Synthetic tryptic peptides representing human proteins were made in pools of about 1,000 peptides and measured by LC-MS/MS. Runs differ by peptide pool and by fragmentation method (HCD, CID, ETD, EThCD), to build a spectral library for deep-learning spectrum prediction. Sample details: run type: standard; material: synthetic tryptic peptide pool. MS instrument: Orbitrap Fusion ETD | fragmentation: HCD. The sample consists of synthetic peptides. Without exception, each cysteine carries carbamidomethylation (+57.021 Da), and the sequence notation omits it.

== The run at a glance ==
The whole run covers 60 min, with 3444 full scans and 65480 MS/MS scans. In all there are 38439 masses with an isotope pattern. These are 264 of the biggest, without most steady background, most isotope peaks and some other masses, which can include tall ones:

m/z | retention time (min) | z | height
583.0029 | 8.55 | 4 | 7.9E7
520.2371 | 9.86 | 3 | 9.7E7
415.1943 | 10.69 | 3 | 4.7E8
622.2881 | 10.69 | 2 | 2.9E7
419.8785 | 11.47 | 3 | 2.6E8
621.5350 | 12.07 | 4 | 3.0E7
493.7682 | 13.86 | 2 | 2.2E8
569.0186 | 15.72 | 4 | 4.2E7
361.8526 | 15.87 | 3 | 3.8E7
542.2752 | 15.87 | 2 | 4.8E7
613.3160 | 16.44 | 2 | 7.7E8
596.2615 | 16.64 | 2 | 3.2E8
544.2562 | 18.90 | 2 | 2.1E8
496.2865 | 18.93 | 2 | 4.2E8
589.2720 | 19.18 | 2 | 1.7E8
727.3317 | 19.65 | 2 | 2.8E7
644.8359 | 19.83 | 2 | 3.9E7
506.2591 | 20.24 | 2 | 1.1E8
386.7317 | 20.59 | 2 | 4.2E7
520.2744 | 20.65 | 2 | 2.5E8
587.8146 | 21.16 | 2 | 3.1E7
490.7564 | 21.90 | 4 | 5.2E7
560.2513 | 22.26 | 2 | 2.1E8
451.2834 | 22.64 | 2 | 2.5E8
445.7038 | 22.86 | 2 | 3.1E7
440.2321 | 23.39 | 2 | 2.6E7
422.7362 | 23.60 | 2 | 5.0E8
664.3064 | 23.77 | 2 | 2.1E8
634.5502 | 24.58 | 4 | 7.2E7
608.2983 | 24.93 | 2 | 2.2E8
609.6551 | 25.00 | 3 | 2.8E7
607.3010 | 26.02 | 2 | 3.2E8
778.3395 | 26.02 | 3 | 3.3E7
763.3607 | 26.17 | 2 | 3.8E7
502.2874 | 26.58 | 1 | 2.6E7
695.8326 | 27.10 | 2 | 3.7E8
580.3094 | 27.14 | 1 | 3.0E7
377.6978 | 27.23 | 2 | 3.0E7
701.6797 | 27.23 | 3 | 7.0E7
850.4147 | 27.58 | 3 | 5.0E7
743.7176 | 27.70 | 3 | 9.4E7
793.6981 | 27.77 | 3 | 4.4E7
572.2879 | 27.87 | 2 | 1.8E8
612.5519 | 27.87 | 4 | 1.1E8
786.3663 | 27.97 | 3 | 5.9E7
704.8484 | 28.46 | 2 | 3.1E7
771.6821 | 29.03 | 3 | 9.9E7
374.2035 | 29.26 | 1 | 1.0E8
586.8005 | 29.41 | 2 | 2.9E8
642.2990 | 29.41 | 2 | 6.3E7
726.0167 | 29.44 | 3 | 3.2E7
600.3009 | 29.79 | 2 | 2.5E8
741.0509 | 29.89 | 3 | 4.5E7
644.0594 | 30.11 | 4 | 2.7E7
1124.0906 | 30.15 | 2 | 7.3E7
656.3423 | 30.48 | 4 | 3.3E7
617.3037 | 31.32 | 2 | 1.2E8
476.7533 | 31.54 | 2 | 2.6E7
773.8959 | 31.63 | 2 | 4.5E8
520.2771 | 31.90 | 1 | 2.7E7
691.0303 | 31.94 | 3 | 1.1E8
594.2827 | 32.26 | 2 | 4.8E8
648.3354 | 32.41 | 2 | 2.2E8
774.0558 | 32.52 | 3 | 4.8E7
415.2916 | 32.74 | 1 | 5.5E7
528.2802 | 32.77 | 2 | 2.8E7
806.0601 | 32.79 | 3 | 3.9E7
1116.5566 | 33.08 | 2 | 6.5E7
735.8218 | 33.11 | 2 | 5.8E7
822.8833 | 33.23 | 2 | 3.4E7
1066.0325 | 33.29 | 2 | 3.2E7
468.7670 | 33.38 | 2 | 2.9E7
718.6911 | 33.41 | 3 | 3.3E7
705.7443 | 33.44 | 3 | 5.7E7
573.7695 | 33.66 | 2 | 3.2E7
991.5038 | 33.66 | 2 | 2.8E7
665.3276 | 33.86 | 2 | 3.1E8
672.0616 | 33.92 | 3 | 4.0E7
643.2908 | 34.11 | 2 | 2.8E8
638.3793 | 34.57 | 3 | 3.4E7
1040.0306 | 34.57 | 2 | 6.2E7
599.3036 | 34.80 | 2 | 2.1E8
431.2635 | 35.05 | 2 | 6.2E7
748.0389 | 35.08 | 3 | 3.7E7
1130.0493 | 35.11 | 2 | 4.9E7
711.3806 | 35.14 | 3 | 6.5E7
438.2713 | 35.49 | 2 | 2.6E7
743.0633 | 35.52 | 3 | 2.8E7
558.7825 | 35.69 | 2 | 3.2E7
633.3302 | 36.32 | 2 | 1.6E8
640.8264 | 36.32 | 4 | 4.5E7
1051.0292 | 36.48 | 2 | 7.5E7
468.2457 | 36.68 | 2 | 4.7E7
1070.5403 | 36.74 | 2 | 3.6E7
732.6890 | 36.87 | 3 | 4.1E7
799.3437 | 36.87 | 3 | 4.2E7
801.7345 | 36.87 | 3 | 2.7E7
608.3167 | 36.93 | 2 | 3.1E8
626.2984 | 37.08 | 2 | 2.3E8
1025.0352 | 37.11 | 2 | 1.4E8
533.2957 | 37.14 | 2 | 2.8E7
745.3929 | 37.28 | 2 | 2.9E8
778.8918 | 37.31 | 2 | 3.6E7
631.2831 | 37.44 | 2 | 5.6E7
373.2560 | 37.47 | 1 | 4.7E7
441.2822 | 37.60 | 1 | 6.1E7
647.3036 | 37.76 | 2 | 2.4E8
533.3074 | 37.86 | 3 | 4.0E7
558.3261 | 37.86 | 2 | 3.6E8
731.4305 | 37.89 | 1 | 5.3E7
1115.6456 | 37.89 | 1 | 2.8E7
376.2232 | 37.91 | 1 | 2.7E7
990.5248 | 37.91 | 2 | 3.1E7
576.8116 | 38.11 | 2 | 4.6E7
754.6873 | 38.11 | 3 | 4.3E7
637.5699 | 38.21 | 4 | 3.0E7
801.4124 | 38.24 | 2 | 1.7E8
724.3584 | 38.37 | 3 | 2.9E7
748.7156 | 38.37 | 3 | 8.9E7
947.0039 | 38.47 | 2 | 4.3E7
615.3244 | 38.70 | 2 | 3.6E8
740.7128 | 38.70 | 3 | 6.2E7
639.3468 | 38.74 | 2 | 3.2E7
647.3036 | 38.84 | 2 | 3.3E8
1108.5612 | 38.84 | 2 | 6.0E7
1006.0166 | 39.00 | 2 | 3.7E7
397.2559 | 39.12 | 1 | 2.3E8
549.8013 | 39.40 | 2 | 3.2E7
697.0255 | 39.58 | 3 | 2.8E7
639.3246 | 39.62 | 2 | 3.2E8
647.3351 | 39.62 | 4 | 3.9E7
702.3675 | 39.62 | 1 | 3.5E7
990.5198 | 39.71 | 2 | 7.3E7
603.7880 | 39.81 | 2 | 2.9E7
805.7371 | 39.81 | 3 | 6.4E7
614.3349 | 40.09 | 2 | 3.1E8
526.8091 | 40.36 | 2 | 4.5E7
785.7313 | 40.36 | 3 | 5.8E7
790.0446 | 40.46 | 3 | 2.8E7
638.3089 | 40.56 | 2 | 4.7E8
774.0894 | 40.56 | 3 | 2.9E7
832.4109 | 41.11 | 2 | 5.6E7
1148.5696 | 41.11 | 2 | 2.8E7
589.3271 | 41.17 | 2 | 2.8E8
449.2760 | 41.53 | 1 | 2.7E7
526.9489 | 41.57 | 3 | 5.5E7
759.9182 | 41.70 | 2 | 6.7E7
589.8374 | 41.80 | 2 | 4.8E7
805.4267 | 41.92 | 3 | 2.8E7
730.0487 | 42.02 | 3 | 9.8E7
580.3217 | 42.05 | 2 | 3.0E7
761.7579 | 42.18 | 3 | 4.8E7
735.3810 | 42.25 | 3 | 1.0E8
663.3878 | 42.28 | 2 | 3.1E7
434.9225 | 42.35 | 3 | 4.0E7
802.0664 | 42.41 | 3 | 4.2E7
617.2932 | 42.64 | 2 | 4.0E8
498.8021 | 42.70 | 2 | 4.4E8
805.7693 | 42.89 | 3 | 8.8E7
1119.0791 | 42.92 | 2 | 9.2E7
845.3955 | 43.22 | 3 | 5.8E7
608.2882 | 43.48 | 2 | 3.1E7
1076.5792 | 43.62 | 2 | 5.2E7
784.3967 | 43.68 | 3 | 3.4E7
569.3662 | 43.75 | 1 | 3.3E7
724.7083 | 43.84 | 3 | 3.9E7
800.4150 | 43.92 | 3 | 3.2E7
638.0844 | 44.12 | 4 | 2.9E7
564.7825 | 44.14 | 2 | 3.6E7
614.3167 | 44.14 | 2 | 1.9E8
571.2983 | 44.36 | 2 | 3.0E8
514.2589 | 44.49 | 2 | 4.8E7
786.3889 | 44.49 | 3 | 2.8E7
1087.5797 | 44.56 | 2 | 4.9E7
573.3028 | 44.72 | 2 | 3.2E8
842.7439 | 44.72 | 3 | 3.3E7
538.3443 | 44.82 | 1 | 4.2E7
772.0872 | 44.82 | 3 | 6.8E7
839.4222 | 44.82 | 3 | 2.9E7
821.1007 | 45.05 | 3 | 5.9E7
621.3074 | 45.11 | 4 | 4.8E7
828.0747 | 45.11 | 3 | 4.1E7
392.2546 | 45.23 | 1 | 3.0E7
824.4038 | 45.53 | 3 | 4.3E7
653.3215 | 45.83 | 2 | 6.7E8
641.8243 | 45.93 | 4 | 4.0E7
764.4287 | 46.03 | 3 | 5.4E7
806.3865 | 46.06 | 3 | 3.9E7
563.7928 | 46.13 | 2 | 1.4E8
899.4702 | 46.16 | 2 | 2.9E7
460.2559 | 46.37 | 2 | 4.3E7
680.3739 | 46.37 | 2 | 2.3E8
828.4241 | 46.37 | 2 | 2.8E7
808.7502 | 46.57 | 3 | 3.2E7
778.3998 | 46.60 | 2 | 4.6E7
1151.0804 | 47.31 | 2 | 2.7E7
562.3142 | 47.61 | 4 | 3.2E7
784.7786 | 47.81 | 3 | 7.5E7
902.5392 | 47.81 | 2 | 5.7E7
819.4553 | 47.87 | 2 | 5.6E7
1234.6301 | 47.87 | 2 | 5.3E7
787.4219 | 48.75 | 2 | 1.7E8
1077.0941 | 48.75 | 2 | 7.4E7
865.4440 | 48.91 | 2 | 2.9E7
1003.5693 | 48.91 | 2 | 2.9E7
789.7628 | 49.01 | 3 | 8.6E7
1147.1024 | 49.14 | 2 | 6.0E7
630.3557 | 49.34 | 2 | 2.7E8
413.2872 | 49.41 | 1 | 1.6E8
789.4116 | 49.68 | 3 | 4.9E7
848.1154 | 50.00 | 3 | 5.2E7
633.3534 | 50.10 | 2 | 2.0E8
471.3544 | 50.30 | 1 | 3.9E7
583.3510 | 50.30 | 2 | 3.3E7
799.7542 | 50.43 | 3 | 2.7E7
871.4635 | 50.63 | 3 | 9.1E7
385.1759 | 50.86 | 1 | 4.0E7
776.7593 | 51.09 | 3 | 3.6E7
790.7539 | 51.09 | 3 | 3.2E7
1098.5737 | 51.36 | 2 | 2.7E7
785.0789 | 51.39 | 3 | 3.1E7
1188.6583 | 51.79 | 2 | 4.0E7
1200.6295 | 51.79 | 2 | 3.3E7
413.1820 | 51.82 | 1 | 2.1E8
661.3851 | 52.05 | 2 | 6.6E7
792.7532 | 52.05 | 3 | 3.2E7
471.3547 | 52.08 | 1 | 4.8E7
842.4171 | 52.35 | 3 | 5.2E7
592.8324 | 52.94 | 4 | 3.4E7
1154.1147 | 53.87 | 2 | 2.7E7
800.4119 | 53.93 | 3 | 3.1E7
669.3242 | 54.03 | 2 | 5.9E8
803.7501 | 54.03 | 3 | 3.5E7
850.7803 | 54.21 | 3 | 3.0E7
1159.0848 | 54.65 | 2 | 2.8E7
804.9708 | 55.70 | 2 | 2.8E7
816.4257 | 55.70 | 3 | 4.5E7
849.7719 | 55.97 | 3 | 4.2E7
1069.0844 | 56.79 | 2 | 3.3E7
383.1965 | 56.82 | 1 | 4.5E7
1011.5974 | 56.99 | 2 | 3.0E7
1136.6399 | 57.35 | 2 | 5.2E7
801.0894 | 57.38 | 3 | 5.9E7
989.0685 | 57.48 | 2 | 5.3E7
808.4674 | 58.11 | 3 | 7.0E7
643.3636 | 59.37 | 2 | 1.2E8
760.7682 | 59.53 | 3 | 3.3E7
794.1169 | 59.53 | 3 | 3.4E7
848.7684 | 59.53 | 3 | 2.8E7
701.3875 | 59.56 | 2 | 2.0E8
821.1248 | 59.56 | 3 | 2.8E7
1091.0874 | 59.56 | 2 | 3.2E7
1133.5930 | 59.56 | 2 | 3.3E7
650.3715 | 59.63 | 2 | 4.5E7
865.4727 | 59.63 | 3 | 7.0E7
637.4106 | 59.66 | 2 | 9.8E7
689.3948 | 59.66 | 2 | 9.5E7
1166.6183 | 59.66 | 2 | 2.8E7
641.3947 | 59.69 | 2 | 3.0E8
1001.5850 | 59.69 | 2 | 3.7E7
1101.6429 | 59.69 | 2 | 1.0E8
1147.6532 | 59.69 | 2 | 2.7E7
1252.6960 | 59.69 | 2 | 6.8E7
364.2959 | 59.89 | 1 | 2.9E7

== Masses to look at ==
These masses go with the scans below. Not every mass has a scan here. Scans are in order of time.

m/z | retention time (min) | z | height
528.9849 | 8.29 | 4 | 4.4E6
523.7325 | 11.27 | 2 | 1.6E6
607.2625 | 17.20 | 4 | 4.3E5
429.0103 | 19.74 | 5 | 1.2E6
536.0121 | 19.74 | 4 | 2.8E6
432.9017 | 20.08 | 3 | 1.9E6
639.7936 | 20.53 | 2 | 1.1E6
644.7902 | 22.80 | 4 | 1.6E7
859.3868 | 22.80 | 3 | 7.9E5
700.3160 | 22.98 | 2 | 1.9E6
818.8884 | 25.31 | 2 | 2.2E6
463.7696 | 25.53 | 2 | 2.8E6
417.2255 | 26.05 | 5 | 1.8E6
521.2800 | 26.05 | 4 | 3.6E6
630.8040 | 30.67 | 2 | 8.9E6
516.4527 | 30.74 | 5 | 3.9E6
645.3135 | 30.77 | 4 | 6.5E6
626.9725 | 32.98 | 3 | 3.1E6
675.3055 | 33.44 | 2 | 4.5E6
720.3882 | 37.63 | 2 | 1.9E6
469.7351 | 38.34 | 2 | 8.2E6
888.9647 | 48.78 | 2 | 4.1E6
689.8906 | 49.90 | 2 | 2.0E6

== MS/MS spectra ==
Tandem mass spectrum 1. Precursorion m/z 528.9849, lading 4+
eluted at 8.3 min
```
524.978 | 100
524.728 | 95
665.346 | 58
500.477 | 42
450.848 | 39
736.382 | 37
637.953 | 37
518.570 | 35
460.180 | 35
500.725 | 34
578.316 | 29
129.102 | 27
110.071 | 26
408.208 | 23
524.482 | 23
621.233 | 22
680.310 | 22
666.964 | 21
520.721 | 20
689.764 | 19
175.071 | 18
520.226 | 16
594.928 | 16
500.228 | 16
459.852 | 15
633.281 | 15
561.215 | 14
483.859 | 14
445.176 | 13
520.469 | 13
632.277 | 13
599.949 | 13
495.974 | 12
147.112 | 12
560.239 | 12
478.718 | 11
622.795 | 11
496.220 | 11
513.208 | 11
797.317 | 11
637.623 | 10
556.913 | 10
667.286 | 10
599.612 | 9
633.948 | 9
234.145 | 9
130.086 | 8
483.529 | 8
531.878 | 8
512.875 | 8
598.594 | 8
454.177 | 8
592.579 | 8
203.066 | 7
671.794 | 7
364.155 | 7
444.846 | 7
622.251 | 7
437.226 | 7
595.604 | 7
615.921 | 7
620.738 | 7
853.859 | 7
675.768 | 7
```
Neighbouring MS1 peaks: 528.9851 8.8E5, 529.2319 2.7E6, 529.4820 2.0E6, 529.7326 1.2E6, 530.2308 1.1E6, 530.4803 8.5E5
Identified fragments:
mz,ion
147.112,y1 +K
234.145,y2 +S
408.208,y4 +SS
578.316,y6 +GI
665.346,y7 +S
736.382,y8 +A
437.226,y9++ +H
622.795,y12++ +NQE
680.310,y13++ +D
594.928,y17+++
637.623,y18+++ +K
203.066,b2 +SD
620.738,b11++
459.852,b12+++ +H
483.529,b13+++ +A
129.102,y1-H2O
130.086,y1-NH3
671.794,y13-NH3++
175.071,a2
524.482,precursor-H2O++++
524.728,precursor-NH3++++
110.071,Imm-H
483.859,b13+++ isotope
524.978,precursor-NH3++++ isotope
Best hit: SDKDGNHDNQEHASGISSSK
ID confidence: confident

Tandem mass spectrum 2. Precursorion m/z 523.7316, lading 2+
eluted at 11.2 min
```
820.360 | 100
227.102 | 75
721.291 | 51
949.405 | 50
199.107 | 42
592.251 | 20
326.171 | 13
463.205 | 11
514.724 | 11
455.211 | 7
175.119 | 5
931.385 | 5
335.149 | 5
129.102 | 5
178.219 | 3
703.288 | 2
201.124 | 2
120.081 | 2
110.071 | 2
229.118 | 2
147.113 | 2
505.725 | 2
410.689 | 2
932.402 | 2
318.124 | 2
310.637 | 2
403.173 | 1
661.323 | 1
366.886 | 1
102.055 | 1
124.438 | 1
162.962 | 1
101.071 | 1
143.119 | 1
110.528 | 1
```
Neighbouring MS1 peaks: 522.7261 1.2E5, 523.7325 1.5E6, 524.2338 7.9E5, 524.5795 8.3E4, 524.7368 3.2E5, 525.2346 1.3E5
Identified fragments:
mz,ion
175.119,y1 +R
335.149,y2 +C
463.205,y3 +Q
592.251,y4 +E
721.291,y5 +E
820.360,y6 +V
410.689,y6++
949.405,y7 +E
227.102,b2 +PE
326.171,b3 +V
455.211,b4 +E
318.124,y2-NH3
703.288,y5-H2O
931.385,y7-H2O
199.107,a2
514.724,precursor-H2O++
201.124,int. EV-CO
229.118,int. EV
101.071,Imm-Q
102.055,Imm-E
932.402,y7-H2O isotope
Best hit: PEVEEQCR
ID confidence: confident

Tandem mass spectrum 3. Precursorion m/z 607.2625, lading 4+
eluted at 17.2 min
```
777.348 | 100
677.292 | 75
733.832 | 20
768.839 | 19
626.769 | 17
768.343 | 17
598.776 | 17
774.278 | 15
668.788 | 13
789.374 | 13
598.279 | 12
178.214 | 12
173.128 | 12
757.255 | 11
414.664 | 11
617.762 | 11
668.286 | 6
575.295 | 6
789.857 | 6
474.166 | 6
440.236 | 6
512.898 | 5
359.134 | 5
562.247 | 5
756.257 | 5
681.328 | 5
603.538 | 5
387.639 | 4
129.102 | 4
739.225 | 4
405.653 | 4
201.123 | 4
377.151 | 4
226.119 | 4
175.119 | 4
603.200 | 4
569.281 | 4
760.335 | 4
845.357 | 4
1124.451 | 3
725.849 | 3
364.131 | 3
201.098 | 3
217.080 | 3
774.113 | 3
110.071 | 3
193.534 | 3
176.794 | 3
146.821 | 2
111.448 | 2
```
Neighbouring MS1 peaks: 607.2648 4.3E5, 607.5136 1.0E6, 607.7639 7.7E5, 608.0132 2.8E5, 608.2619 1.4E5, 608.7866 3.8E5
Identified fragments:
mz,ion
175.119,y1 +R
440.236,y3 +HQ
569.281,y4 +E
562.247,y9++
626.769,y10++ +E
677.292,y11++ +T
733.832,y12++ +L
777.348,y13++ +S
359.134,b3 +PTC
474.166,b4 +D
603.200,b5 +E
774.278,b7 +NG
789.374,y6-H2O
617.762,y10-H2O++
668.286,y11-H2O++
668.788,y11-NH3++
768.343,y13-H2O++
768.839,y13-NH3++
756.257,b7-H2O
757.255,b7-NH3
173.128,int. SL-CO
201.123,int. SL
110.071,Imm-H
Best hit: PTCDENGVSLTENSDHTEHQR
ID confidence: confident

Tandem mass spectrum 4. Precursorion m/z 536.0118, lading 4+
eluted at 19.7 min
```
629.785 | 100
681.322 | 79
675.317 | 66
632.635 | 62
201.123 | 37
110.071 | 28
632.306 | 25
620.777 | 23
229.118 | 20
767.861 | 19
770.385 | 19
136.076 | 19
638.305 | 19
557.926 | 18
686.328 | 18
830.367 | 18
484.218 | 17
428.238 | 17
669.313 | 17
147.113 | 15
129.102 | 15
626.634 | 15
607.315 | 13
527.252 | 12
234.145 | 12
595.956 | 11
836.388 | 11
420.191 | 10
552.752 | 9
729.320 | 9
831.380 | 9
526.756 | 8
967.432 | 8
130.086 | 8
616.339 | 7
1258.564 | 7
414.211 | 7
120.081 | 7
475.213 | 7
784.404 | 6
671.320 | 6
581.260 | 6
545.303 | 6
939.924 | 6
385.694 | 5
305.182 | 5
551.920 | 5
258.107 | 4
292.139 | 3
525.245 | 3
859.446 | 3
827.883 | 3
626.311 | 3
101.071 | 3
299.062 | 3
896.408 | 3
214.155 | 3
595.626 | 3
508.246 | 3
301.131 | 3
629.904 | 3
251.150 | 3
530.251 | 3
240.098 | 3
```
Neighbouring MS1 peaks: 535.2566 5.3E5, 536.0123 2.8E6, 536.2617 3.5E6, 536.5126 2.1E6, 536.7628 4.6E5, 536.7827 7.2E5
Identified fragments:
mz,ion
147.113,y1 +K
234.145,y2 +S
305.182,y3 +A
729.320,y6 +CYT
830.367,y7 +T
967.432,y8 +H
484.218,y8++
552.752,y9++ +H
581.260,y10++ +G
1258.564,y11 +P
629.785,y11++
420.191,y11+++
686.328,y12++ +I
767.861,y13++ +Y
836.388,y14++ +H
557.926,y14+++
595.626,y15+++ +L
638.305,y16+++ +Q
681.322,y17+++ +E
229.118,b2 +VE
607.315,b5 +QLH
770.385,b6 +Y
385.694,b6++
129.102,y1-H2O
130.086,y1-NH3
475.213,y8-H2O++
620.777,y11-H2O++
827.883,y14-NH3++
201.123,a2
240.098,int. EQ-H2O
251.150,int. LH
258.107,int. EQ
292.139,int. PGH
301.131,int. HY
414.211,int. LHY
508.246,int. EQLH
530.251,int. PGHHT
101.071,Imm-Q
110.071,Imm-H
136.076,Imm-Y
831.380,y7 isotope
Best hit: VEQLHYIPGHHTCYTASK
ID confidence: confident

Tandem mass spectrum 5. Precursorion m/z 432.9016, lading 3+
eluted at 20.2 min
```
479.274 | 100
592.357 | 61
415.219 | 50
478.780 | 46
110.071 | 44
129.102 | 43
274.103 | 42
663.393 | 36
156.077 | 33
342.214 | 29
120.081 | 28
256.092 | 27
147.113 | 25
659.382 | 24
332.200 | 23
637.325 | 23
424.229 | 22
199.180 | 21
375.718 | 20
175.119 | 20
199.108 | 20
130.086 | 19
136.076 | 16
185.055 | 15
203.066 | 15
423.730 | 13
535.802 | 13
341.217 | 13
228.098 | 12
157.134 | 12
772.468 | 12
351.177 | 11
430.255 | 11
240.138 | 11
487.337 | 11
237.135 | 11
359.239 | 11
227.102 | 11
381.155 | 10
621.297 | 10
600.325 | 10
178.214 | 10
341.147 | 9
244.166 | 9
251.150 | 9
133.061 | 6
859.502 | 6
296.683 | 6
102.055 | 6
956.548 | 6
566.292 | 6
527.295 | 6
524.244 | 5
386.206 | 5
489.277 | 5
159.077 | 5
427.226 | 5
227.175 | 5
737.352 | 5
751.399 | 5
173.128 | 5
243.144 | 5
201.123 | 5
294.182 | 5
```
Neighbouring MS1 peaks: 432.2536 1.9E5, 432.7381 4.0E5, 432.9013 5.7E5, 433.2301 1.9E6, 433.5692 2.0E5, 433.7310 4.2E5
Identified fragments:
mz,ion
175.119,y1 +R
359.239,y3 +IA
487.337,y4 +K
659.382,y6 +GD
772.468,y7 +L
859.502,y8 +S
430.255,y8++
956.548,y9 +P
478.780,y9++
535.802,y10++ +N
600.325,y11++ +E
227.102,b2 +PE
341.147,b3 +N
342.214,y3-NH3
527.295,y10-NH3++
621.297,b6-NH3
199.108,a2
427.226,precursor-NH3+++
102.055,Imm-E
Best hit: PENPSLGDKIAR
ID confidence: confident

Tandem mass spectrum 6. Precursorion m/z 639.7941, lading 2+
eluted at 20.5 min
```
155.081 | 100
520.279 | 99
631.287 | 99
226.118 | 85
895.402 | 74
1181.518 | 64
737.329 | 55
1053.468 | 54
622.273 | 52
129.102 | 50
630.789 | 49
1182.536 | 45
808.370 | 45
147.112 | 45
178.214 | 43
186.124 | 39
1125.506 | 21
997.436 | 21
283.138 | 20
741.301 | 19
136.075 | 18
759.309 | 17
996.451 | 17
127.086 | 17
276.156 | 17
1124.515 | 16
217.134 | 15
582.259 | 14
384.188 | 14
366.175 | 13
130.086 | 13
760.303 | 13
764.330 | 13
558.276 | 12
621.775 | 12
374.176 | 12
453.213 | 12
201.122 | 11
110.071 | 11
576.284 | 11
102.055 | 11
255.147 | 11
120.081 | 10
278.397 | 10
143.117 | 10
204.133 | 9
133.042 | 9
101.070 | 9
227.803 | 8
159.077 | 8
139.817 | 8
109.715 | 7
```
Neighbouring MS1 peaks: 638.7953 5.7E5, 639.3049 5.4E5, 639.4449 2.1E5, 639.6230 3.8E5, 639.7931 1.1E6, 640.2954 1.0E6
Identified fragments:
mz,ion
147.112,y1 +K
276.156,y2 +E
520.279,y4 +PF
737.329,y6 +GC
808.370,y7 +A
895.402,y8 +S
996.451,y9 +T
1053.468,y10 +G
1124.515,y11 +A
1181.518,y12 +G
155.081,b2 +PG
226.118,b3 +A
283.138,b4 +G
384.188,b5 +T
759.309,b9
129.102,y1-H2O
130.086,y1-NH3
582.259,y12-H2O++
366.175,b5-H2O
453.213,b6-H2O
741.301,b9-H2O
127.086,a2
255.147,a4
630.789,precursor-H2O++
631.287,precursor-NH3++
159.077,int. GT
374.176,int. PFE
102.055,Imm-E
120.081,Imm-F
133.042,Imm-C(cam)
760.303,b9 isotope
1125.506,y11 isotope
1182.536,y12 isotope
Best hit: PGAGTSAGCPFEK
ID confidence: confident

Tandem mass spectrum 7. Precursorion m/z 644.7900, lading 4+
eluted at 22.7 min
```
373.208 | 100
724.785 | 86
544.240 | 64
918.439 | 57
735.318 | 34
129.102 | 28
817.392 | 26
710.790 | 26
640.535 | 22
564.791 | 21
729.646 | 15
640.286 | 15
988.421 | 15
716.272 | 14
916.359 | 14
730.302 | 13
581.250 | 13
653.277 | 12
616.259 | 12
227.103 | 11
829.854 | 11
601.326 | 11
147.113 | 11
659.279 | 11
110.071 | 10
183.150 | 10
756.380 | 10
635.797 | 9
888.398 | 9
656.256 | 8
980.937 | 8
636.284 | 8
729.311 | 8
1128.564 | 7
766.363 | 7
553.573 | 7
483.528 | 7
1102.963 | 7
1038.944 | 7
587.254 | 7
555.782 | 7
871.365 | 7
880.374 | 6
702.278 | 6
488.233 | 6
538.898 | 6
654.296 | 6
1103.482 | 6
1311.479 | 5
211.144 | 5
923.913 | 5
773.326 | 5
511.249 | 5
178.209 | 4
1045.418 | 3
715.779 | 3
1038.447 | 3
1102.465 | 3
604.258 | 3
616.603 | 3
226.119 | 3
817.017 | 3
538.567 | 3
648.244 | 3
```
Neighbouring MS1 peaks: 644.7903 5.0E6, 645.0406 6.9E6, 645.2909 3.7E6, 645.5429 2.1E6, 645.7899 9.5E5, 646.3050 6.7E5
Identified fragments:
mz,ion
147.113,y1 +K
373.208,y3 +PE
488.233,y4 +D
601.326,y5 +L
817.392,y7 +SE
918.439,y8 +T
1128.564,y10 +PL
564.791,y10++
766.363,y13++ +HEH
511.249,y13+++
888.398,y15++ +DE
980.937,y18++ +GGA
654.296,y18+++
1038.447,y19++ +D
1102.963,y20++ +E
616.259,b5
730.302,b7 +GG
916.359,b9 +AD
1045.418,b10 +E
1311.479,b12 +HE
656.256,b12++
724.785,b13++ +H
483.528,b13+++
773.326,b14++ +P
829.854,b15++ +L
553.573,b15+++
880.374,b16++ +T
587.254,b16+++
923.913,b17++ +S
988.421,b18++ +E
659.279,b18+++
1102.465,b20++ +LD
735.318,b20+++
129.102,y1-H2O
555.782,y10-H2O++
226.119,b2-NH3
715.779,b13-H2O++
716.272,b13-NH3++
871.365,b16-H2O++
640.286,precursor-H2O++++
640.535,precursor-NH3++++
183.150,int. PL-CO
211.144,int. PL
227.103,int. PE
110.071,Imm-H
1038.944,y19++ isotope
1103.482,y20++ isotope
Best hit: KNEEDGGADEHEHPLTSELDPEK
ID confidence: confident

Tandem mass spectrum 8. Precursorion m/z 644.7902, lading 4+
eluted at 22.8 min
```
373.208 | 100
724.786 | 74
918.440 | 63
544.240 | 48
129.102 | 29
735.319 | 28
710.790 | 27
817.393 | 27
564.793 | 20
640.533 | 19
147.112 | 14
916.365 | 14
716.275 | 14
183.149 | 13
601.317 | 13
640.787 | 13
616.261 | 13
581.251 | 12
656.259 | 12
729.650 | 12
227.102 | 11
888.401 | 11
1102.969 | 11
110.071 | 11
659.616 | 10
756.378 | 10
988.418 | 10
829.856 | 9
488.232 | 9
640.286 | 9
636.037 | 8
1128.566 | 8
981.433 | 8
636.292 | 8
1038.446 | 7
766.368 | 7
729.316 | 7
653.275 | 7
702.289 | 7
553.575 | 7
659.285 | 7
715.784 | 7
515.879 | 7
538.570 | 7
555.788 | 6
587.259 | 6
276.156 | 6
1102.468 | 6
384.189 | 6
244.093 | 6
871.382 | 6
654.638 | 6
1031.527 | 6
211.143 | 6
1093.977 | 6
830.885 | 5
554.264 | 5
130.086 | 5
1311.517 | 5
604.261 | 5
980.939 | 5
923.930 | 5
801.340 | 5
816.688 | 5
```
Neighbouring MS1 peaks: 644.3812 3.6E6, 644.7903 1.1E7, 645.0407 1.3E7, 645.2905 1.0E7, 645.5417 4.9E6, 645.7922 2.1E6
Same precursor as scan 7 and at about the same time. Shared peaks include that scan's y8, y10, y10++, y13++, y15++, y18++, y19++ and y20++.
Identified fragments:
mz,ion
147.112,y1 +K
276.156,y2 +E
373.208,y3 +P
488.232,y4 +D
601.317,y5 +L
817.393,y7 +SE
918.440,y8 +T
1031.527,y9 +L
1128.566,y10 +P
564.793,y10++
766.368,y13++ +HEH
830.885,y14++ +E
554.264,y14+++
888.401,y15++ +D
980.939,y18++ +GGA
1038.446,y19++ +D
1102.969,y20++ +E
816.688,y22+++ +NE
616.261,b5
801.340,b8 +GGA
916.365,b9 +D
1311.517,b12 +EHE
656.259,b12++
724.786,b13++ +H
515.879,b14+++ +P
829.856,b15++ +L
553.575,b15+++
587.259,b16+++ +T
988.418,b18++ +SE
659.285,b18+++
1102.468,b20++ +LD
735.319,b20+++
129.102,y1-H2O
130.086,y1-NH3
555.788,y10-H2O++
715.784,b13-H2O++
716.275,b13-NH3++
871.382,b16-H2O++
1093.977,b20-NH3++
640.286,precursor-H2O++++
640.533,precursor-NH3++++
183.149,int. PL-CO
211.143,int. PL
227.102,int. PE
244.093,int. NE
110.071,Imm-H
640.787,precursor-NH3++++ isotope
659.616,b18+++ isotope
981.433,y18++ isotope
Best hit: KNEEDGGADEHEHPLTSELDPEK
ID confidence: confident

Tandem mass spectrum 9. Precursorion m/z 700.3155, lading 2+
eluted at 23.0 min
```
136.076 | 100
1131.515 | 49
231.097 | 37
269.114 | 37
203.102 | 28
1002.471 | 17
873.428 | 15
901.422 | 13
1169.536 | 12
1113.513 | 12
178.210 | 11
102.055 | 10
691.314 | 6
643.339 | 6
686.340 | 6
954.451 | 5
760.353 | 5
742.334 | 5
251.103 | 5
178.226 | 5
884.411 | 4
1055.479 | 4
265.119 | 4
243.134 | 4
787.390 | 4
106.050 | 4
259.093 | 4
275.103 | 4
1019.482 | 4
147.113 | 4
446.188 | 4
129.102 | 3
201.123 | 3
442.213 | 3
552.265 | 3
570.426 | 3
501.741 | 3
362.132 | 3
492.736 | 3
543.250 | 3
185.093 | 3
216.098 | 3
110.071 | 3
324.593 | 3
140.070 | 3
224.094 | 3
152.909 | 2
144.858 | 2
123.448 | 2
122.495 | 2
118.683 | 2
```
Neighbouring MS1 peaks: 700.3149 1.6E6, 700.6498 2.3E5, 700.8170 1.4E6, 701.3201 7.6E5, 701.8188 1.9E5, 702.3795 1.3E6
Identified fragments:
mz,ion
106.050,y1 +S
269.114,y2 +Y
954.451,y8
1055.479,y9 +T
1169.536,y10 +N
231.097,b2 +TE
446.188,b4 +NT
760.353,b7 +GKE
873.428,b8 +I
1002.471,b9 +E
501.741,b9++
1131.515,b10 +E
251.103,y2-H2O
742.334,b7-H2O
492.736,b9-H2O++
1113.513,b10-H2O
203.102,a2
691.314,precursor-H2O++
216.098,int. NT
243.134,int. EI
259.093,int. EE
102.055,Imm-E
136.076,Imm-Y
Best hit: TENTGKEIEEYS
ID confidence: confident

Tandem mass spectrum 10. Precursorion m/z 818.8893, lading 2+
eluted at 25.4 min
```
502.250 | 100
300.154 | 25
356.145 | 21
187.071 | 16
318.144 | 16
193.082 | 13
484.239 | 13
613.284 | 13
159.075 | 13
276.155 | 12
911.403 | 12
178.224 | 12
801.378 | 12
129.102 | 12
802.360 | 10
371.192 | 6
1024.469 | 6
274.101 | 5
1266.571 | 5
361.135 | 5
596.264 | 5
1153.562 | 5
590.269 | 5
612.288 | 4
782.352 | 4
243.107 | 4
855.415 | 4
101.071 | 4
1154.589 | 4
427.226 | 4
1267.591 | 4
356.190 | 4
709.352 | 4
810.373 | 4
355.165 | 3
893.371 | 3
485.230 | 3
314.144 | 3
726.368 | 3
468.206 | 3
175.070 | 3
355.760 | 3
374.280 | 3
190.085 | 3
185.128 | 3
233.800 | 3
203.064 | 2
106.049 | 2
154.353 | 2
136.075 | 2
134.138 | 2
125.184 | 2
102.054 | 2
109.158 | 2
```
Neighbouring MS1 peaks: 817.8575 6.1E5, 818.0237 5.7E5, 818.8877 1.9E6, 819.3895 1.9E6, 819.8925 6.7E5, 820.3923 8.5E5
Identified fragments:
mz,ion
106.049,y1 +S
193.082,y2 +S
782.352,y8
911.403,y9 +E
1024.469,y10 +L
1266.571,y12 +NQ
187.071,b2 +GE
300.154,b3 +I
371.192,b4 +A
485.230,b5 +N
613.284,b6 +Q
726.368,b7 +L
855.415,b8 +E
175.070,y2-H2O
361.135,y4-H2O
893.371,y9-H2O
468.206,b5-NH3
596.264,b6-NH3
709.352,b7-NH3
1153.562,b11-H2O
1154.589,b11-NH3
159.075,a2
810.373,precursor-NH3++
274.101,int. SDA
314.144,int. ANQ
356.190,int. NQL
427.226,int. IANQ
101.071,Imm-Q
102.054,Imm-E
1267.591,y12 isotope
Best hit: GEIANQLEKSTSDASS
ID confidence: confident

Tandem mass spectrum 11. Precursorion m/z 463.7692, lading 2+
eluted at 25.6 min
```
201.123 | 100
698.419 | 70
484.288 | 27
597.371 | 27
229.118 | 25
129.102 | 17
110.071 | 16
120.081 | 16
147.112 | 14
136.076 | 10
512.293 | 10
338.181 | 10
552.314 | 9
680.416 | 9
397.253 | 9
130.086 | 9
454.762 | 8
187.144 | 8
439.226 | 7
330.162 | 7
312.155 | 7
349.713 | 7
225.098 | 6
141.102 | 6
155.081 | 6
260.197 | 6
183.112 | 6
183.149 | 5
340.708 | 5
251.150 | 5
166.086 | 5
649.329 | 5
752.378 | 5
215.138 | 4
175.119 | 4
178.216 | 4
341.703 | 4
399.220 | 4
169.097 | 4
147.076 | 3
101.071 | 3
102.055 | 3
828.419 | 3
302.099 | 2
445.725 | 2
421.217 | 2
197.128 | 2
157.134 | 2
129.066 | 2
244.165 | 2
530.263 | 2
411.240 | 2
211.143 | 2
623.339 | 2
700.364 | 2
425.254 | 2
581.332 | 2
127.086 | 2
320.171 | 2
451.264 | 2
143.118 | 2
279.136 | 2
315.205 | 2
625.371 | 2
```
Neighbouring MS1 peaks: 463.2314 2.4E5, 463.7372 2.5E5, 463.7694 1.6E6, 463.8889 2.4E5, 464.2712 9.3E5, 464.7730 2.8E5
Identified fragments:
mz,ion
147.112,y1 +K
260.197,y2 +I
397.253,y3 +H
484.288,y4 +S
597.371,y5 +I
698.419,y6 +T
349.713,y6++
229.118,b2 +DL
330.162,b3 +T
129.102,y1-H2O
130.086,y1-NH3
340.708,y6-H2O++
312.155,b3-H2O
649.329,b6-H2O
201.123,a2
454.762,precursor-H2O++
187.144,int. LT-CO
197.128,int. LT-H2O
215.138,int. LT
225.098,int. SH
251.150,int. HI
320.171,int. ISH-H2O
338.181,int. ISH
439.226,int. TISH
451.264,int. ISHI
110.071,Imm-H
Best hit: DLTISHIK
ID confidence: confident

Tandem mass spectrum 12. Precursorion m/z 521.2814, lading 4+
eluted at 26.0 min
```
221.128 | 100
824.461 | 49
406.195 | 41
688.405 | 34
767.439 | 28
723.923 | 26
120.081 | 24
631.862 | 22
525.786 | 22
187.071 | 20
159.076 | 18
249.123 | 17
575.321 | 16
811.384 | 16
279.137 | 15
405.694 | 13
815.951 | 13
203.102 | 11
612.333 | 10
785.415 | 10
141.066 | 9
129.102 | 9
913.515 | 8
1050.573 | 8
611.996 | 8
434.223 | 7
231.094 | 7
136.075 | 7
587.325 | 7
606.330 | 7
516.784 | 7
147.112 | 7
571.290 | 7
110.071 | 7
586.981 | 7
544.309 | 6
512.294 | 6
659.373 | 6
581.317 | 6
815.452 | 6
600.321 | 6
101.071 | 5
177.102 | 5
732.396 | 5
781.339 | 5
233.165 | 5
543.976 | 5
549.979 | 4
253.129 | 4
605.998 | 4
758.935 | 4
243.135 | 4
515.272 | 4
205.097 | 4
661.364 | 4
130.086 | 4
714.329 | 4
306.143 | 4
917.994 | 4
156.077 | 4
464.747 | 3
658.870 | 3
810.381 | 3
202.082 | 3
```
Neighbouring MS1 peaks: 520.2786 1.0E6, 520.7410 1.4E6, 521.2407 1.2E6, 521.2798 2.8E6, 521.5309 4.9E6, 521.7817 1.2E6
Identified fragments:
mz,ion
147.112,y1 +K
434.223,y4 +TGE
785.415,y7 +TIH
913.515,y8 +K
1050.573,y9 +H
525.786,y9++
575.321,y10++ +V
631.862,y11++ +L
688.405,y12++ +L
723.923,y13++ +A
767.439,y14++ +S
824.461,y15++ +N
549.979,y15+++
611.996,y17+++ +GE
249.123,b2 +TF
306.143,b3 +G
129.102,y1-H2O
130.086,y1-NH3
815.452,y15-H2O++
221.128,a2
141.066,int. SA-H2O
159.076,int. SA
177.102,int. FG-CO
187.071,int. GE
202.082,int. NS
205.097,int. FG
110.071,Imm-H
120.081,Imm-F
612.333,y17+++ isotope
Best hit: TFGENSALLVHKTIHTGEK
ID confidence: confident

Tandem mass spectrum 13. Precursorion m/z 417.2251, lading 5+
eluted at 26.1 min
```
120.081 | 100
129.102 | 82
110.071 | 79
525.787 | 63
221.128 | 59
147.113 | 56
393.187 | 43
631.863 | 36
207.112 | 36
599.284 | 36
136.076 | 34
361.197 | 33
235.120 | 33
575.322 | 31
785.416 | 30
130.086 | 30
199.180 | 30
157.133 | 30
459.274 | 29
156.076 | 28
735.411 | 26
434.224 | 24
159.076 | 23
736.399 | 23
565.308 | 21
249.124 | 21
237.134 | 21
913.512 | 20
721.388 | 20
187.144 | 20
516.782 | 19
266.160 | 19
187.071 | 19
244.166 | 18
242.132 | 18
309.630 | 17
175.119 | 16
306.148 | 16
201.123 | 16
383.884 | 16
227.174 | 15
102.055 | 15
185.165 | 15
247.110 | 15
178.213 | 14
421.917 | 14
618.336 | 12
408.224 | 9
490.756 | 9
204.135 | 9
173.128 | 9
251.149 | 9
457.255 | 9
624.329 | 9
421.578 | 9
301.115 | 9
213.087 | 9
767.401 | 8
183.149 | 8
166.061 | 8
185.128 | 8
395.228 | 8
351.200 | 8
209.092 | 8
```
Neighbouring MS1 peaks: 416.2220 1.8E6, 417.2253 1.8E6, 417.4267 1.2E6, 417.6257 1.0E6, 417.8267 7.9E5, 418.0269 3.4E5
The same neutral mass as scan 12, in a different charge state and at about the same time. The peaks in common include that scan's b3, y1, y4, y7, y8, y9++, y10++ and y11++.
Identified fragments:
mz,ion
147.113,y1 +K
434.224,y4 +TGE
785.416,y7 +TIH
913.512,y8 +K
457.255,y8++
525.787,y9++ +H
575.322,y10++ +V
383.884,y10+++
631.863,y11++ +L
421.578,y11+++
459.274,y12+++ +L
249.124,b2 +TF
306.148,b3 +G
129.102,y1-H2O
130.086,y1-NH3
767.401,y7-H2O
516.782,y9-H2O++
221.128,a2
157.133,int. AL-CO
159.076,int. SA
185.128,int. AL
187.071,int. GE
199.180,int. LL-CO
227.174,int. LL
237.134,int. VH
251.149,int. IH
266.160,int. HK
301.115,int. GEN
102.055,Imm-E
110.071,Imm-H
120.081,Imm-F
Best hit: TFGENSALLVHKTIHTGEK
ID confidence: confident

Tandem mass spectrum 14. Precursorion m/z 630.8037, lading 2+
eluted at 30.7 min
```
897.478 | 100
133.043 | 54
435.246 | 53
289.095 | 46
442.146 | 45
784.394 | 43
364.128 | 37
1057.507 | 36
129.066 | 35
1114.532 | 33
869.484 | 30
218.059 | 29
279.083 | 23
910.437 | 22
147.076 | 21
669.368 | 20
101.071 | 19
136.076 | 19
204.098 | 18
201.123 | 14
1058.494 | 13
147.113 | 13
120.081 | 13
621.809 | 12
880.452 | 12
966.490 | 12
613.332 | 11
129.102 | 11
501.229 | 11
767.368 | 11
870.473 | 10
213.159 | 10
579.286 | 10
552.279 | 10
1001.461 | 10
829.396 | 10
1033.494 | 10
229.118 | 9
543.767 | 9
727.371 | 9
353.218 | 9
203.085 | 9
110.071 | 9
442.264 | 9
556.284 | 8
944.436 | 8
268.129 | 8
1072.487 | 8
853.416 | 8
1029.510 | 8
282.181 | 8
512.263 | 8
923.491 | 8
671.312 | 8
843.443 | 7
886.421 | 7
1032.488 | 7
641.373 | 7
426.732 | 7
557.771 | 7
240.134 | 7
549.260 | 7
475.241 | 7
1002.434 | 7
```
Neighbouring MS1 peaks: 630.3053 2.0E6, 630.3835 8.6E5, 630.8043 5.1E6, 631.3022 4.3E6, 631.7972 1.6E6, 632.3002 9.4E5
Identified fragments:
mz,ion
147.076,y2 +AG
204.098,y3 +G
364.128,y4 +C
1032.488,y10
229.118,b2 +LD
613.332,b5 +LRD
727.371,b6 +N
784.394,b7 +G
897.478,b8 +L
1057.507,b9 +C
1114.532,b10 +G
557.771,b10++
129.066,y2-H2O
767.368,b7-NH3
880.452,b8-NH3
549.260,b10-NH3++
201.123,a2
869.484,a8
1029.510,a9
289.095,int. CGA
133.043,Imm-C(cam)
870.473,a8 isotope
1058.494,b9 isotope
Best hit: LDLRDNGLCGAG
ID confidence: confident

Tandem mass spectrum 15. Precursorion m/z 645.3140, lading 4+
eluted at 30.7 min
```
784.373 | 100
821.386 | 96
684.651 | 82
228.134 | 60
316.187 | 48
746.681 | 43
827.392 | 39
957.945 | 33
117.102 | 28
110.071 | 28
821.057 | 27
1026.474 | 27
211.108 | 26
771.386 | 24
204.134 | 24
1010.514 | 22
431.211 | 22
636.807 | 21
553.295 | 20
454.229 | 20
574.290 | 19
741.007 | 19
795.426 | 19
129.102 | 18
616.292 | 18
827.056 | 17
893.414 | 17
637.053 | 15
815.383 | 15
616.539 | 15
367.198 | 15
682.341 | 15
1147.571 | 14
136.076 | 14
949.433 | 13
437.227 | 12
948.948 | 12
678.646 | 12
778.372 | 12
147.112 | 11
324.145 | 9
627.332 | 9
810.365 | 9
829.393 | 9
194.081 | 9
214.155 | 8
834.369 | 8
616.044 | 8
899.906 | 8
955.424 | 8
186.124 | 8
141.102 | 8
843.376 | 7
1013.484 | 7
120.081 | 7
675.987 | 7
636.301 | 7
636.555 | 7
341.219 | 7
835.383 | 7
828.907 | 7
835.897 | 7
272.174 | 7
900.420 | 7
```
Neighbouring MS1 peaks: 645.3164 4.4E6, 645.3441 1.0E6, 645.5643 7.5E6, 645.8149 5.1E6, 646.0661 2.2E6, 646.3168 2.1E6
Identified fragments:
mz,ion
147.112,y1 +K
204.134,y2 +G
367.198,y3 +Y
454.229,y4 +S
553.295,y5 +V
682.341,y6 +E
795.426,y7 +L
1010.514,y9 +SQ
1147.571,y10 +H
574.290,y10++
771.386,y14++
828.907,y15++ +D
893.414,y16++ +E
957.945,y17++ +E
1026.474,y18++ +H
684.651,y18+++
746.681,y19+++ +W
784.373,y20+++ +L
827.056,y21+++ +Q
228.134,b2 +VQ
341.219,b3 +L
948.948,b16++
1013.484,b17++ +E
675.987,b17+++
129.102,y1-H2O
186.124,y2-H2O
949.433,y17-NH3++
211.108,b2-NH3
324.145,int. WH
437.227,int. LWH
110.071,Imm-H
136.076,Imm-Y
827.392,y21+++ isotope
Best hit: VQLWHEEDSGHLHSQLEVSYGK
ID confidence: confident

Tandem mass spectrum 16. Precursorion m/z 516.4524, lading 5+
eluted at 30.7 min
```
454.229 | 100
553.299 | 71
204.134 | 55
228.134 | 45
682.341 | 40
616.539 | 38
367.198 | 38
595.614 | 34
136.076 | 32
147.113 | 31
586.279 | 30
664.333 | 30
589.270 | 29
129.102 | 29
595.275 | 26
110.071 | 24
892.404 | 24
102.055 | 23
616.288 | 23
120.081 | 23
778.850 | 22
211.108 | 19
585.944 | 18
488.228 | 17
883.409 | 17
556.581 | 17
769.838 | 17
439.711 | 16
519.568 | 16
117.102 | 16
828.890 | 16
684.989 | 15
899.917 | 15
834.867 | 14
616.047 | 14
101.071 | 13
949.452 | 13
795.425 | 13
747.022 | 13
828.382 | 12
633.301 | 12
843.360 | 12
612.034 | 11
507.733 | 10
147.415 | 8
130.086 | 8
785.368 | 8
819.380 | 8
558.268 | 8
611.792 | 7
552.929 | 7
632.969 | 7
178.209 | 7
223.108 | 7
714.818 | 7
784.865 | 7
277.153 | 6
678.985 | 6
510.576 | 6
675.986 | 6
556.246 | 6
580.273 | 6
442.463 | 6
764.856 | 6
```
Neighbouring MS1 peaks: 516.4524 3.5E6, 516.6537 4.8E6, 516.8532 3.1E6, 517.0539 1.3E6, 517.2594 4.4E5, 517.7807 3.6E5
Same neutral mass as scan 15, in a different charge state and at about the same time. Recurring here: that scan's b17+++, y1, y2, y3, y4, y5, y6 and y7.
Identified fragments:
mz,ion
147.113,y1 +K
204.134,y2 +G
367.198,y3 +Y
454.229,y4 +S
553.299,y5 +V
277.153,y5++
682.341,y6 +E
795.425,y7 +L
228.134,b2 +VQ
784.865,b13++
828.382,b14++ +S
892.404,b15++ +Q
595.275,b15+++
632.969,b16+++ +L
675.986,b17+++ +E
129.102,y1-H2O
130.086,y1-NH3
211.108,b2-NH3
819.380,b14-H2O++
883.409,b15-H2O++
101.071,Imm-Q
102.055,Imm-E
110.071,Imm-H
136.076,Imm-Y
595.614,b15+++ isotope
633.301,b16+++ isotope
785.368,b13++ isotope
828.890,b14++ isotope
Best hit: VQLWHEEDSGHLHSQLEVSYGK
ID confidence: confident

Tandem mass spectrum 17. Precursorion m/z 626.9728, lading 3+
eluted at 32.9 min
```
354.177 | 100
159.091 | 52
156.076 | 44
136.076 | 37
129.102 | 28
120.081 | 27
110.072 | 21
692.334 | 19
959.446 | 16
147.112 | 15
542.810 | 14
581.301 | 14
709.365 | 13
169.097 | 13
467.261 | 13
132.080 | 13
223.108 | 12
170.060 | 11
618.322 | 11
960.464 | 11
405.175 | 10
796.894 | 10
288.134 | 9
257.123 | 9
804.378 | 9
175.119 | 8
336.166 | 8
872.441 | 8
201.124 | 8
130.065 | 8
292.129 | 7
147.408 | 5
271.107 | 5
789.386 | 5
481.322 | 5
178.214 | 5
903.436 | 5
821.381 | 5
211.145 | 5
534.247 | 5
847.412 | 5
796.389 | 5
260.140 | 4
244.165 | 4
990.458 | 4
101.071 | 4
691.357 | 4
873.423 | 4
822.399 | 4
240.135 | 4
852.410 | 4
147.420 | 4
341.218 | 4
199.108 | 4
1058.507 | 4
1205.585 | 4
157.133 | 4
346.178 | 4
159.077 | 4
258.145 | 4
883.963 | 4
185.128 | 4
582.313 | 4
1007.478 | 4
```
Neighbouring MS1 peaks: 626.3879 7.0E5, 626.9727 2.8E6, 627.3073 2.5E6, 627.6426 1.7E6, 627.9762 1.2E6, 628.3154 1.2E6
Identified fragments:
mz,ion
156.076,y1 +H
257.123,y2 +T
354.177,y3 +P
467.261,y4 +I
581.301,y5 +N
709.365,y6 +Q
959.446,y8 +SY
1058.507,y9 +V
1205.585,y10 +F
796.389,y13++ +EEK
288.134,b2 +WT
821.381,b6
1007.478,b8 +VS
336.166,y3-H2O
691.357,y6-H2O
692.334,y6-NH3
346.178,y6-H2O++
903.436,b7-NH3
990.458,b8-NH3
260.140,a2
199.108,int. PT
211.145,int. IP
240.135,int. EK-H2O
258.145,int. EK
292.129,int. YQ
534.247,int. EEKF
101.071,Imm-Q
110.072,Imm-H
120.081,Imm-F
136.076,Imm-Y
159.091,Imm-W
582.313,y5 isotope
960.464,y8 isotope
Best hit: WTEEKFVSYQNIPTH
ID confidence: confident

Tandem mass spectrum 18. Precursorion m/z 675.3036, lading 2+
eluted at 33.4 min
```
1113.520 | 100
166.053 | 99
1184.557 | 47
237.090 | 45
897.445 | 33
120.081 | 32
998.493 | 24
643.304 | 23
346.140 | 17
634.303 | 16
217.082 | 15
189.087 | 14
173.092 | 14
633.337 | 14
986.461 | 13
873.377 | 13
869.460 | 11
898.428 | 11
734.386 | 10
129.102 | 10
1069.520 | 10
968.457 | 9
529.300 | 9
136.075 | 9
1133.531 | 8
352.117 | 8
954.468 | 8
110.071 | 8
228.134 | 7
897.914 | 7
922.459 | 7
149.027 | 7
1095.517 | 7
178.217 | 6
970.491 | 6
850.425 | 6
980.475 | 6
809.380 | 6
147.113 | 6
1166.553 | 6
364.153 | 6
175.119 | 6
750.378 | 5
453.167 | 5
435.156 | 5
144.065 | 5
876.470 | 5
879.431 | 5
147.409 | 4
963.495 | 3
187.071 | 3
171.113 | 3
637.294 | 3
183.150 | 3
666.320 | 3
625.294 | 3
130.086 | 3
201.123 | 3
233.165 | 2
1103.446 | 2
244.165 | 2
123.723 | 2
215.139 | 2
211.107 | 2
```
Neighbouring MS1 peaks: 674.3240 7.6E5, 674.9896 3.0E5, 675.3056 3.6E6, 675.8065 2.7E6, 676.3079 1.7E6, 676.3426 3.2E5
Identified fragments:
mz,ion
166.053,y1 +M[Oxidation]
237.090,y2 +A
352.117,y3 +D
453.167,y4 +T
873.377,y7 +RTY
986.461,y8 +L
1133.531,y9 +F
217.082,b2 +DT
364.153,b3 +F
633.337,b5 +LR
734.386,b6 +T
897.445,b7 +Y
998.493,b8 +T
1113.520,b9 +D
1184.557,b10 +A
173.092,y2-CH4SO
435.156,y4-H2O
809.380,y7-CH4SO
922.459,y8-CH4SO
968.457,y8-H2O
1069.520,y9-CH4SO
346.140,b3-H2O
879.431,b7-H2O
980.475,b8-H2O
1095.517,b9-H2O
1166.553,b10-H2O
189.087,a2
869.460,a7
970.491,a8
643.304,precursor-CH4SO++
187.071,int. DA
120.081,Imm-F
136.075,Imm-Y
Best hit: DTFLRTYTDAM[Oxidation]
ID confidence: confident

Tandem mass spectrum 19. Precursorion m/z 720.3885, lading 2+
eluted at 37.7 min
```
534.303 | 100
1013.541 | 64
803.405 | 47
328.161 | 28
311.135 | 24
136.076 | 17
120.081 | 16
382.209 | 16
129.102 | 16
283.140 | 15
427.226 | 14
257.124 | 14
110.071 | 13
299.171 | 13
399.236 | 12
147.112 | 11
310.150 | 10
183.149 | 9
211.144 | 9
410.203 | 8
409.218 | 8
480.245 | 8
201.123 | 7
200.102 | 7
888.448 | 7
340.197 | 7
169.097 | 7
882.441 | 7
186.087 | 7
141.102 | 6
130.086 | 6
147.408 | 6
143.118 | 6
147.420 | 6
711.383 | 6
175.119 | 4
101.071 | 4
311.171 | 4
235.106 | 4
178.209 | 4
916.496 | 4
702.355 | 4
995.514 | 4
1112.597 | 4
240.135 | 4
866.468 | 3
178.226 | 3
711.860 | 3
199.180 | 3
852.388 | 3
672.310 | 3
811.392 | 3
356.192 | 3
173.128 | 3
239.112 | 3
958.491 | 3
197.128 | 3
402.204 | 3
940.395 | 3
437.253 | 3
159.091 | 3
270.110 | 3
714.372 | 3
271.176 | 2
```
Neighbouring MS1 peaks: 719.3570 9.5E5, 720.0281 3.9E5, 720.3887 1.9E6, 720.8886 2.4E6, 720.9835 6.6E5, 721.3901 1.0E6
Identified fragments:
mz,ion
340.197,y3 +HAL
437.253,y4 +P
534.303,y5 +P
803.405,y8 +PGD
402.204,y8++
916.496,y9 +L
1013.541,y10 +P
1112.597,y11 +V
186.087,b2 +QG
257.124,b3 +A
328.161,b4 +A
427.226,b5 +V
239.112,b3-H2O
310.150,b4-H2O
311.135,b4-NH3
409.218,b5-H2O
410.203,b5-NH3
888.448,b10-H2O
101.071,a1
399.236,a5
711.383,precursor-H2O++
183.149,int. PL-CO
197.128,int. VP
200.102,int. GAA
211.144,int. PL
270.110,int. PGD
299.171,int. GAAV
480.245,int. PLPGD
110.071,Imm-H
Best hit: QGAAVPLPGDPPHAL
ID confidence: confident

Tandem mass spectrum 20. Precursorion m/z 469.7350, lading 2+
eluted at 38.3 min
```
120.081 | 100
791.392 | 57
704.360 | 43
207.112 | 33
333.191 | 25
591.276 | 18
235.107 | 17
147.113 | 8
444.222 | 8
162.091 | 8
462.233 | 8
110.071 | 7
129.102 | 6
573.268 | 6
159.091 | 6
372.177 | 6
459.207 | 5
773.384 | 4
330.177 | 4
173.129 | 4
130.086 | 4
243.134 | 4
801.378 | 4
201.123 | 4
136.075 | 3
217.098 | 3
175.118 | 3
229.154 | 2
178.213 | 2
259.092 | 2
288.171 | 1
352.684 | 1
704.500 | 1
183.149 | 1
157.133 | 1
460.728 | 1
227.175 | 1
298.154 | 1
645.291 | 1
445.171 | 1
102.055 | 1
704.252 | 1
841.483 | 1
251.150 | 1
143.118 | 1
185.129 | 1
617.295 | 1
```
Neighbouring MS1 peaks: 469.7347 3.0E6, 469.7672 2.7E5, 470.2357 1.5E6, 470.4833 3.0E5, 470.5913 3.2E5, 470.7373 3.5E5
Identified fragments:
mz,ion
147.113,y1 +K
333.191,y2 +W
462.233,y3 +E
591.276,y4 +E
704.360,y5 +L
352.684,y5++
791.392,y6 +S
235.107,b2 +FS
129.102,y1-H2O
130.086,y1-NH3
444.222,y3-H2O
573.268,y4-H2O
773.384,y6-H2O
217.098,b2-H2O
330.177,b3-H2O
207.112,a2
460.728,precursor-H2O++
173.129,int. SL-CO
201.123,int. SL
243.134,int. LE
259.092,int. EE
372.177,int. LEE
445.171,int. EEW
459.207,int. SLEE
102.055,Imm-E
120.081,Imm-F
159.091,Imm-W
Best hit: FSLEEWK
ID confidence: confident

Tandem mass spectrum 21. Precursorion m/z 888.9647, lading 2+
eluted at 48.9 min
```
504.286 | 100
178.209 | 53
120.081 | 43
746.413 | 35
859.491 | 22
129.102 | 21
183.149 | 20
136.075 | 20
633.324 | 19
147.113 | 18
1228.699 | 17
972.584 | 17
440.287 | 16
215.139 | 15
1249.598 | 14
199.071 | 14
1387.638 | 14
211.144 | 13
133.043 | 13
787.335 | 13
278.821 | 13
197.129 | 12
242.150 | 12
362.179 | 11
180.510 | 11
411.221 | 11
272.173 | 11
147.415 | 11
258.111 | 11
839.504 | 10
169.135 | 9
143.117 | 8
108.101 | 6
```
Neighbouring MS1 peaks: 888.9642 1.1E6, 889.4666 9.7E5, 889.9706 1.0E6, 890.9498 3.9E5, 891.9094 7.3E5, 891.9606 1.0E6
Identified fragments:
mz,ion
147.113,y1 +K
504.286,y4 +PM[Oxidation]L
633.324,y5 +E
746.413,y6 +L
859.491,y7 +L
972.584,y8 +L
1228.699,y10 +QQ
129.102,y1-H2O
440.287,y4-CH4SO
199.071,b2-H2O
787.335,b8-H2O
242.150,int. QL
120.081,Imm-F
Best hit: DTAGGFQQLLLEPM[Oxidation]LK
ID confidence: fairly confident

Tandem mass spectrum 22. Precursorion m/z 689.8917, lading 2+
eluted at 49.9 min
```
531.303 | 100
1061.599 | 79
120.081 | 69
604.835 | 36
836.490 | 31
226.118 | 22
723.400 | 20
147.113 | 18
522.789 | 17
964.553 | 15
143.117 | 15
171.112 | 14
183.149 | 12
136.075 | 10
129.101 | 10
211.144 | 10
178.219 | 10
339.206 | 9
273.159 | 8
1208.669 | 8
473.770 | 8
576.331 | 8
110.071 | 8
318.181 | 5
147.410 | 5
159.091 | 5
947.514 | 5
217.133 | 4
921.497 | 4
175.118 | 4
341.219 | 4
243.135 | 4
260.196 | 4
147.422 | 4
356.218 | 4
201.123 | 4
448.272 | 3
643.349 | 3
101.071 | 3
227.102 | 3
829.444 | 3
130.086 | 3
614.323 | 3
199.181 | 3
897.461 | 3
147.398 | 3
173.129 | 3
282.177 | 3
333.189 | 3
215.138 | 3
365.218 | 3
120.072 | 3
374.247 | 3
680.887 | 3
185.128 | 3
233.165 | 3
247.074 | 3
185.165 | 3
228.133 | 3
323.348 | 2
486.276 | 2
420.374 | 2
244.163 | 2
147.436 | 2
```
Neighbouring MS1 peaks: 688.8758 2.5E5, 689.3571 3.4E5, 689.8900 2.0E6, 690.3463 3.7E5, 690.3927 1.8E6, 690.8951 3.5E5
Identified fragments:
mz,ion
147.113,y1 +K
260.196,y2 +I
448.272,y4 +ST
576.331,y5 +Q
723.400,y6 +F
836.490,y7 +L
964.553,y8 +Q
1061.599,y9 +P
531.303,y9++
1208.669,y10 +F
604.835,y10++
171.112,b2 +GI
318.181,b3 +F
129.101,y1-H2O
130.086,y1-NH3
947.514,y8-NH3
473.770,y8-H2O++
522.789,y9-NH3++
143.117,a2
680.887,precursor-H2O++
215.138,int. TI
226.118,int. PQ
339.206,int. PQL
486.276,int. IFPQ
614.323,int. PQLFQ
101.071,Imm-Q
120.081,Imm-F
Best hit: GIFPQLFQSTIK
ID confidence: confident

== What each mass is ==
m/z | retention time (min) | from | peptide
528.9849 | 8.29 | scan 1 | SDKDGNHDNQEHASGISSSK
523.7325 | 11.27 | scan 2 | PEVEEQCR
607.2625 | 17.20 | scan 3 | PTCDENGVSLTENSDHTEHQR
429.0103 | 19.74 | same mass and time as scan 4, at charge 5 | VEQLHYIPGHHTCYTASK
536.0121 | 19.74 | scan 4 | VEQLHYIPGHHTCYTASK
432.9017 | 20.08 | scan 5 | PENPSLGDKIAR
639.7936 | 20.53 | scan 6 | PGAGTSAGCPFEK
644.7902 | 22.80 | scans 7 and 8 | KNEEDGGADEHEHPLTSELDPEK
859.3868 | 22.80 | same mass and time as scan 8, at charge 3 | KNEEDGGADEHEHPLTSELDPEK
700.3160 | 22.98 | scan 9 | TENTGKEIEEYS
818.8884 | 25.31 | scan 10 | GEIANQLEKSTSDASS
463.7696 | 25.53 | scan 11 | DLTISHIK
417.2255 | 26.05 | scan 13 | TFGENSALLVHKTIHTGEK
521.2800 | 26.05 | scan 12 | TFGENSALLVHKTIHTGEK
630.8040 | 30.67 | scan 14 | LDLRDNGLCGAG
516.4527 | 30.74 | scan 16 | VQLWHEEDSGHLHSQLEVSYGK
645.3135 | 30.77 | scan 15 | VQLWHEEDSGHLHSQLEVSYGK
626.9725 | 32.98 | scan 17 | WTEEKFVSYQNIPTH
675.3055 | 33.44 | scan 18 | DTFLRTYTDAM[Oxidation]
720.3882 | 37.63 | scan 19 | QGAAVPLPGDPPHAL
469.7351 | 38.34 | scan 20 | FSLEEWK
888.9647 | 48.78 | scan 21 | DTAGGFQQLLLEPM[Oxidation]LK
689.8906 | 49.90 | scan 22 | GIFPQLFQSTIK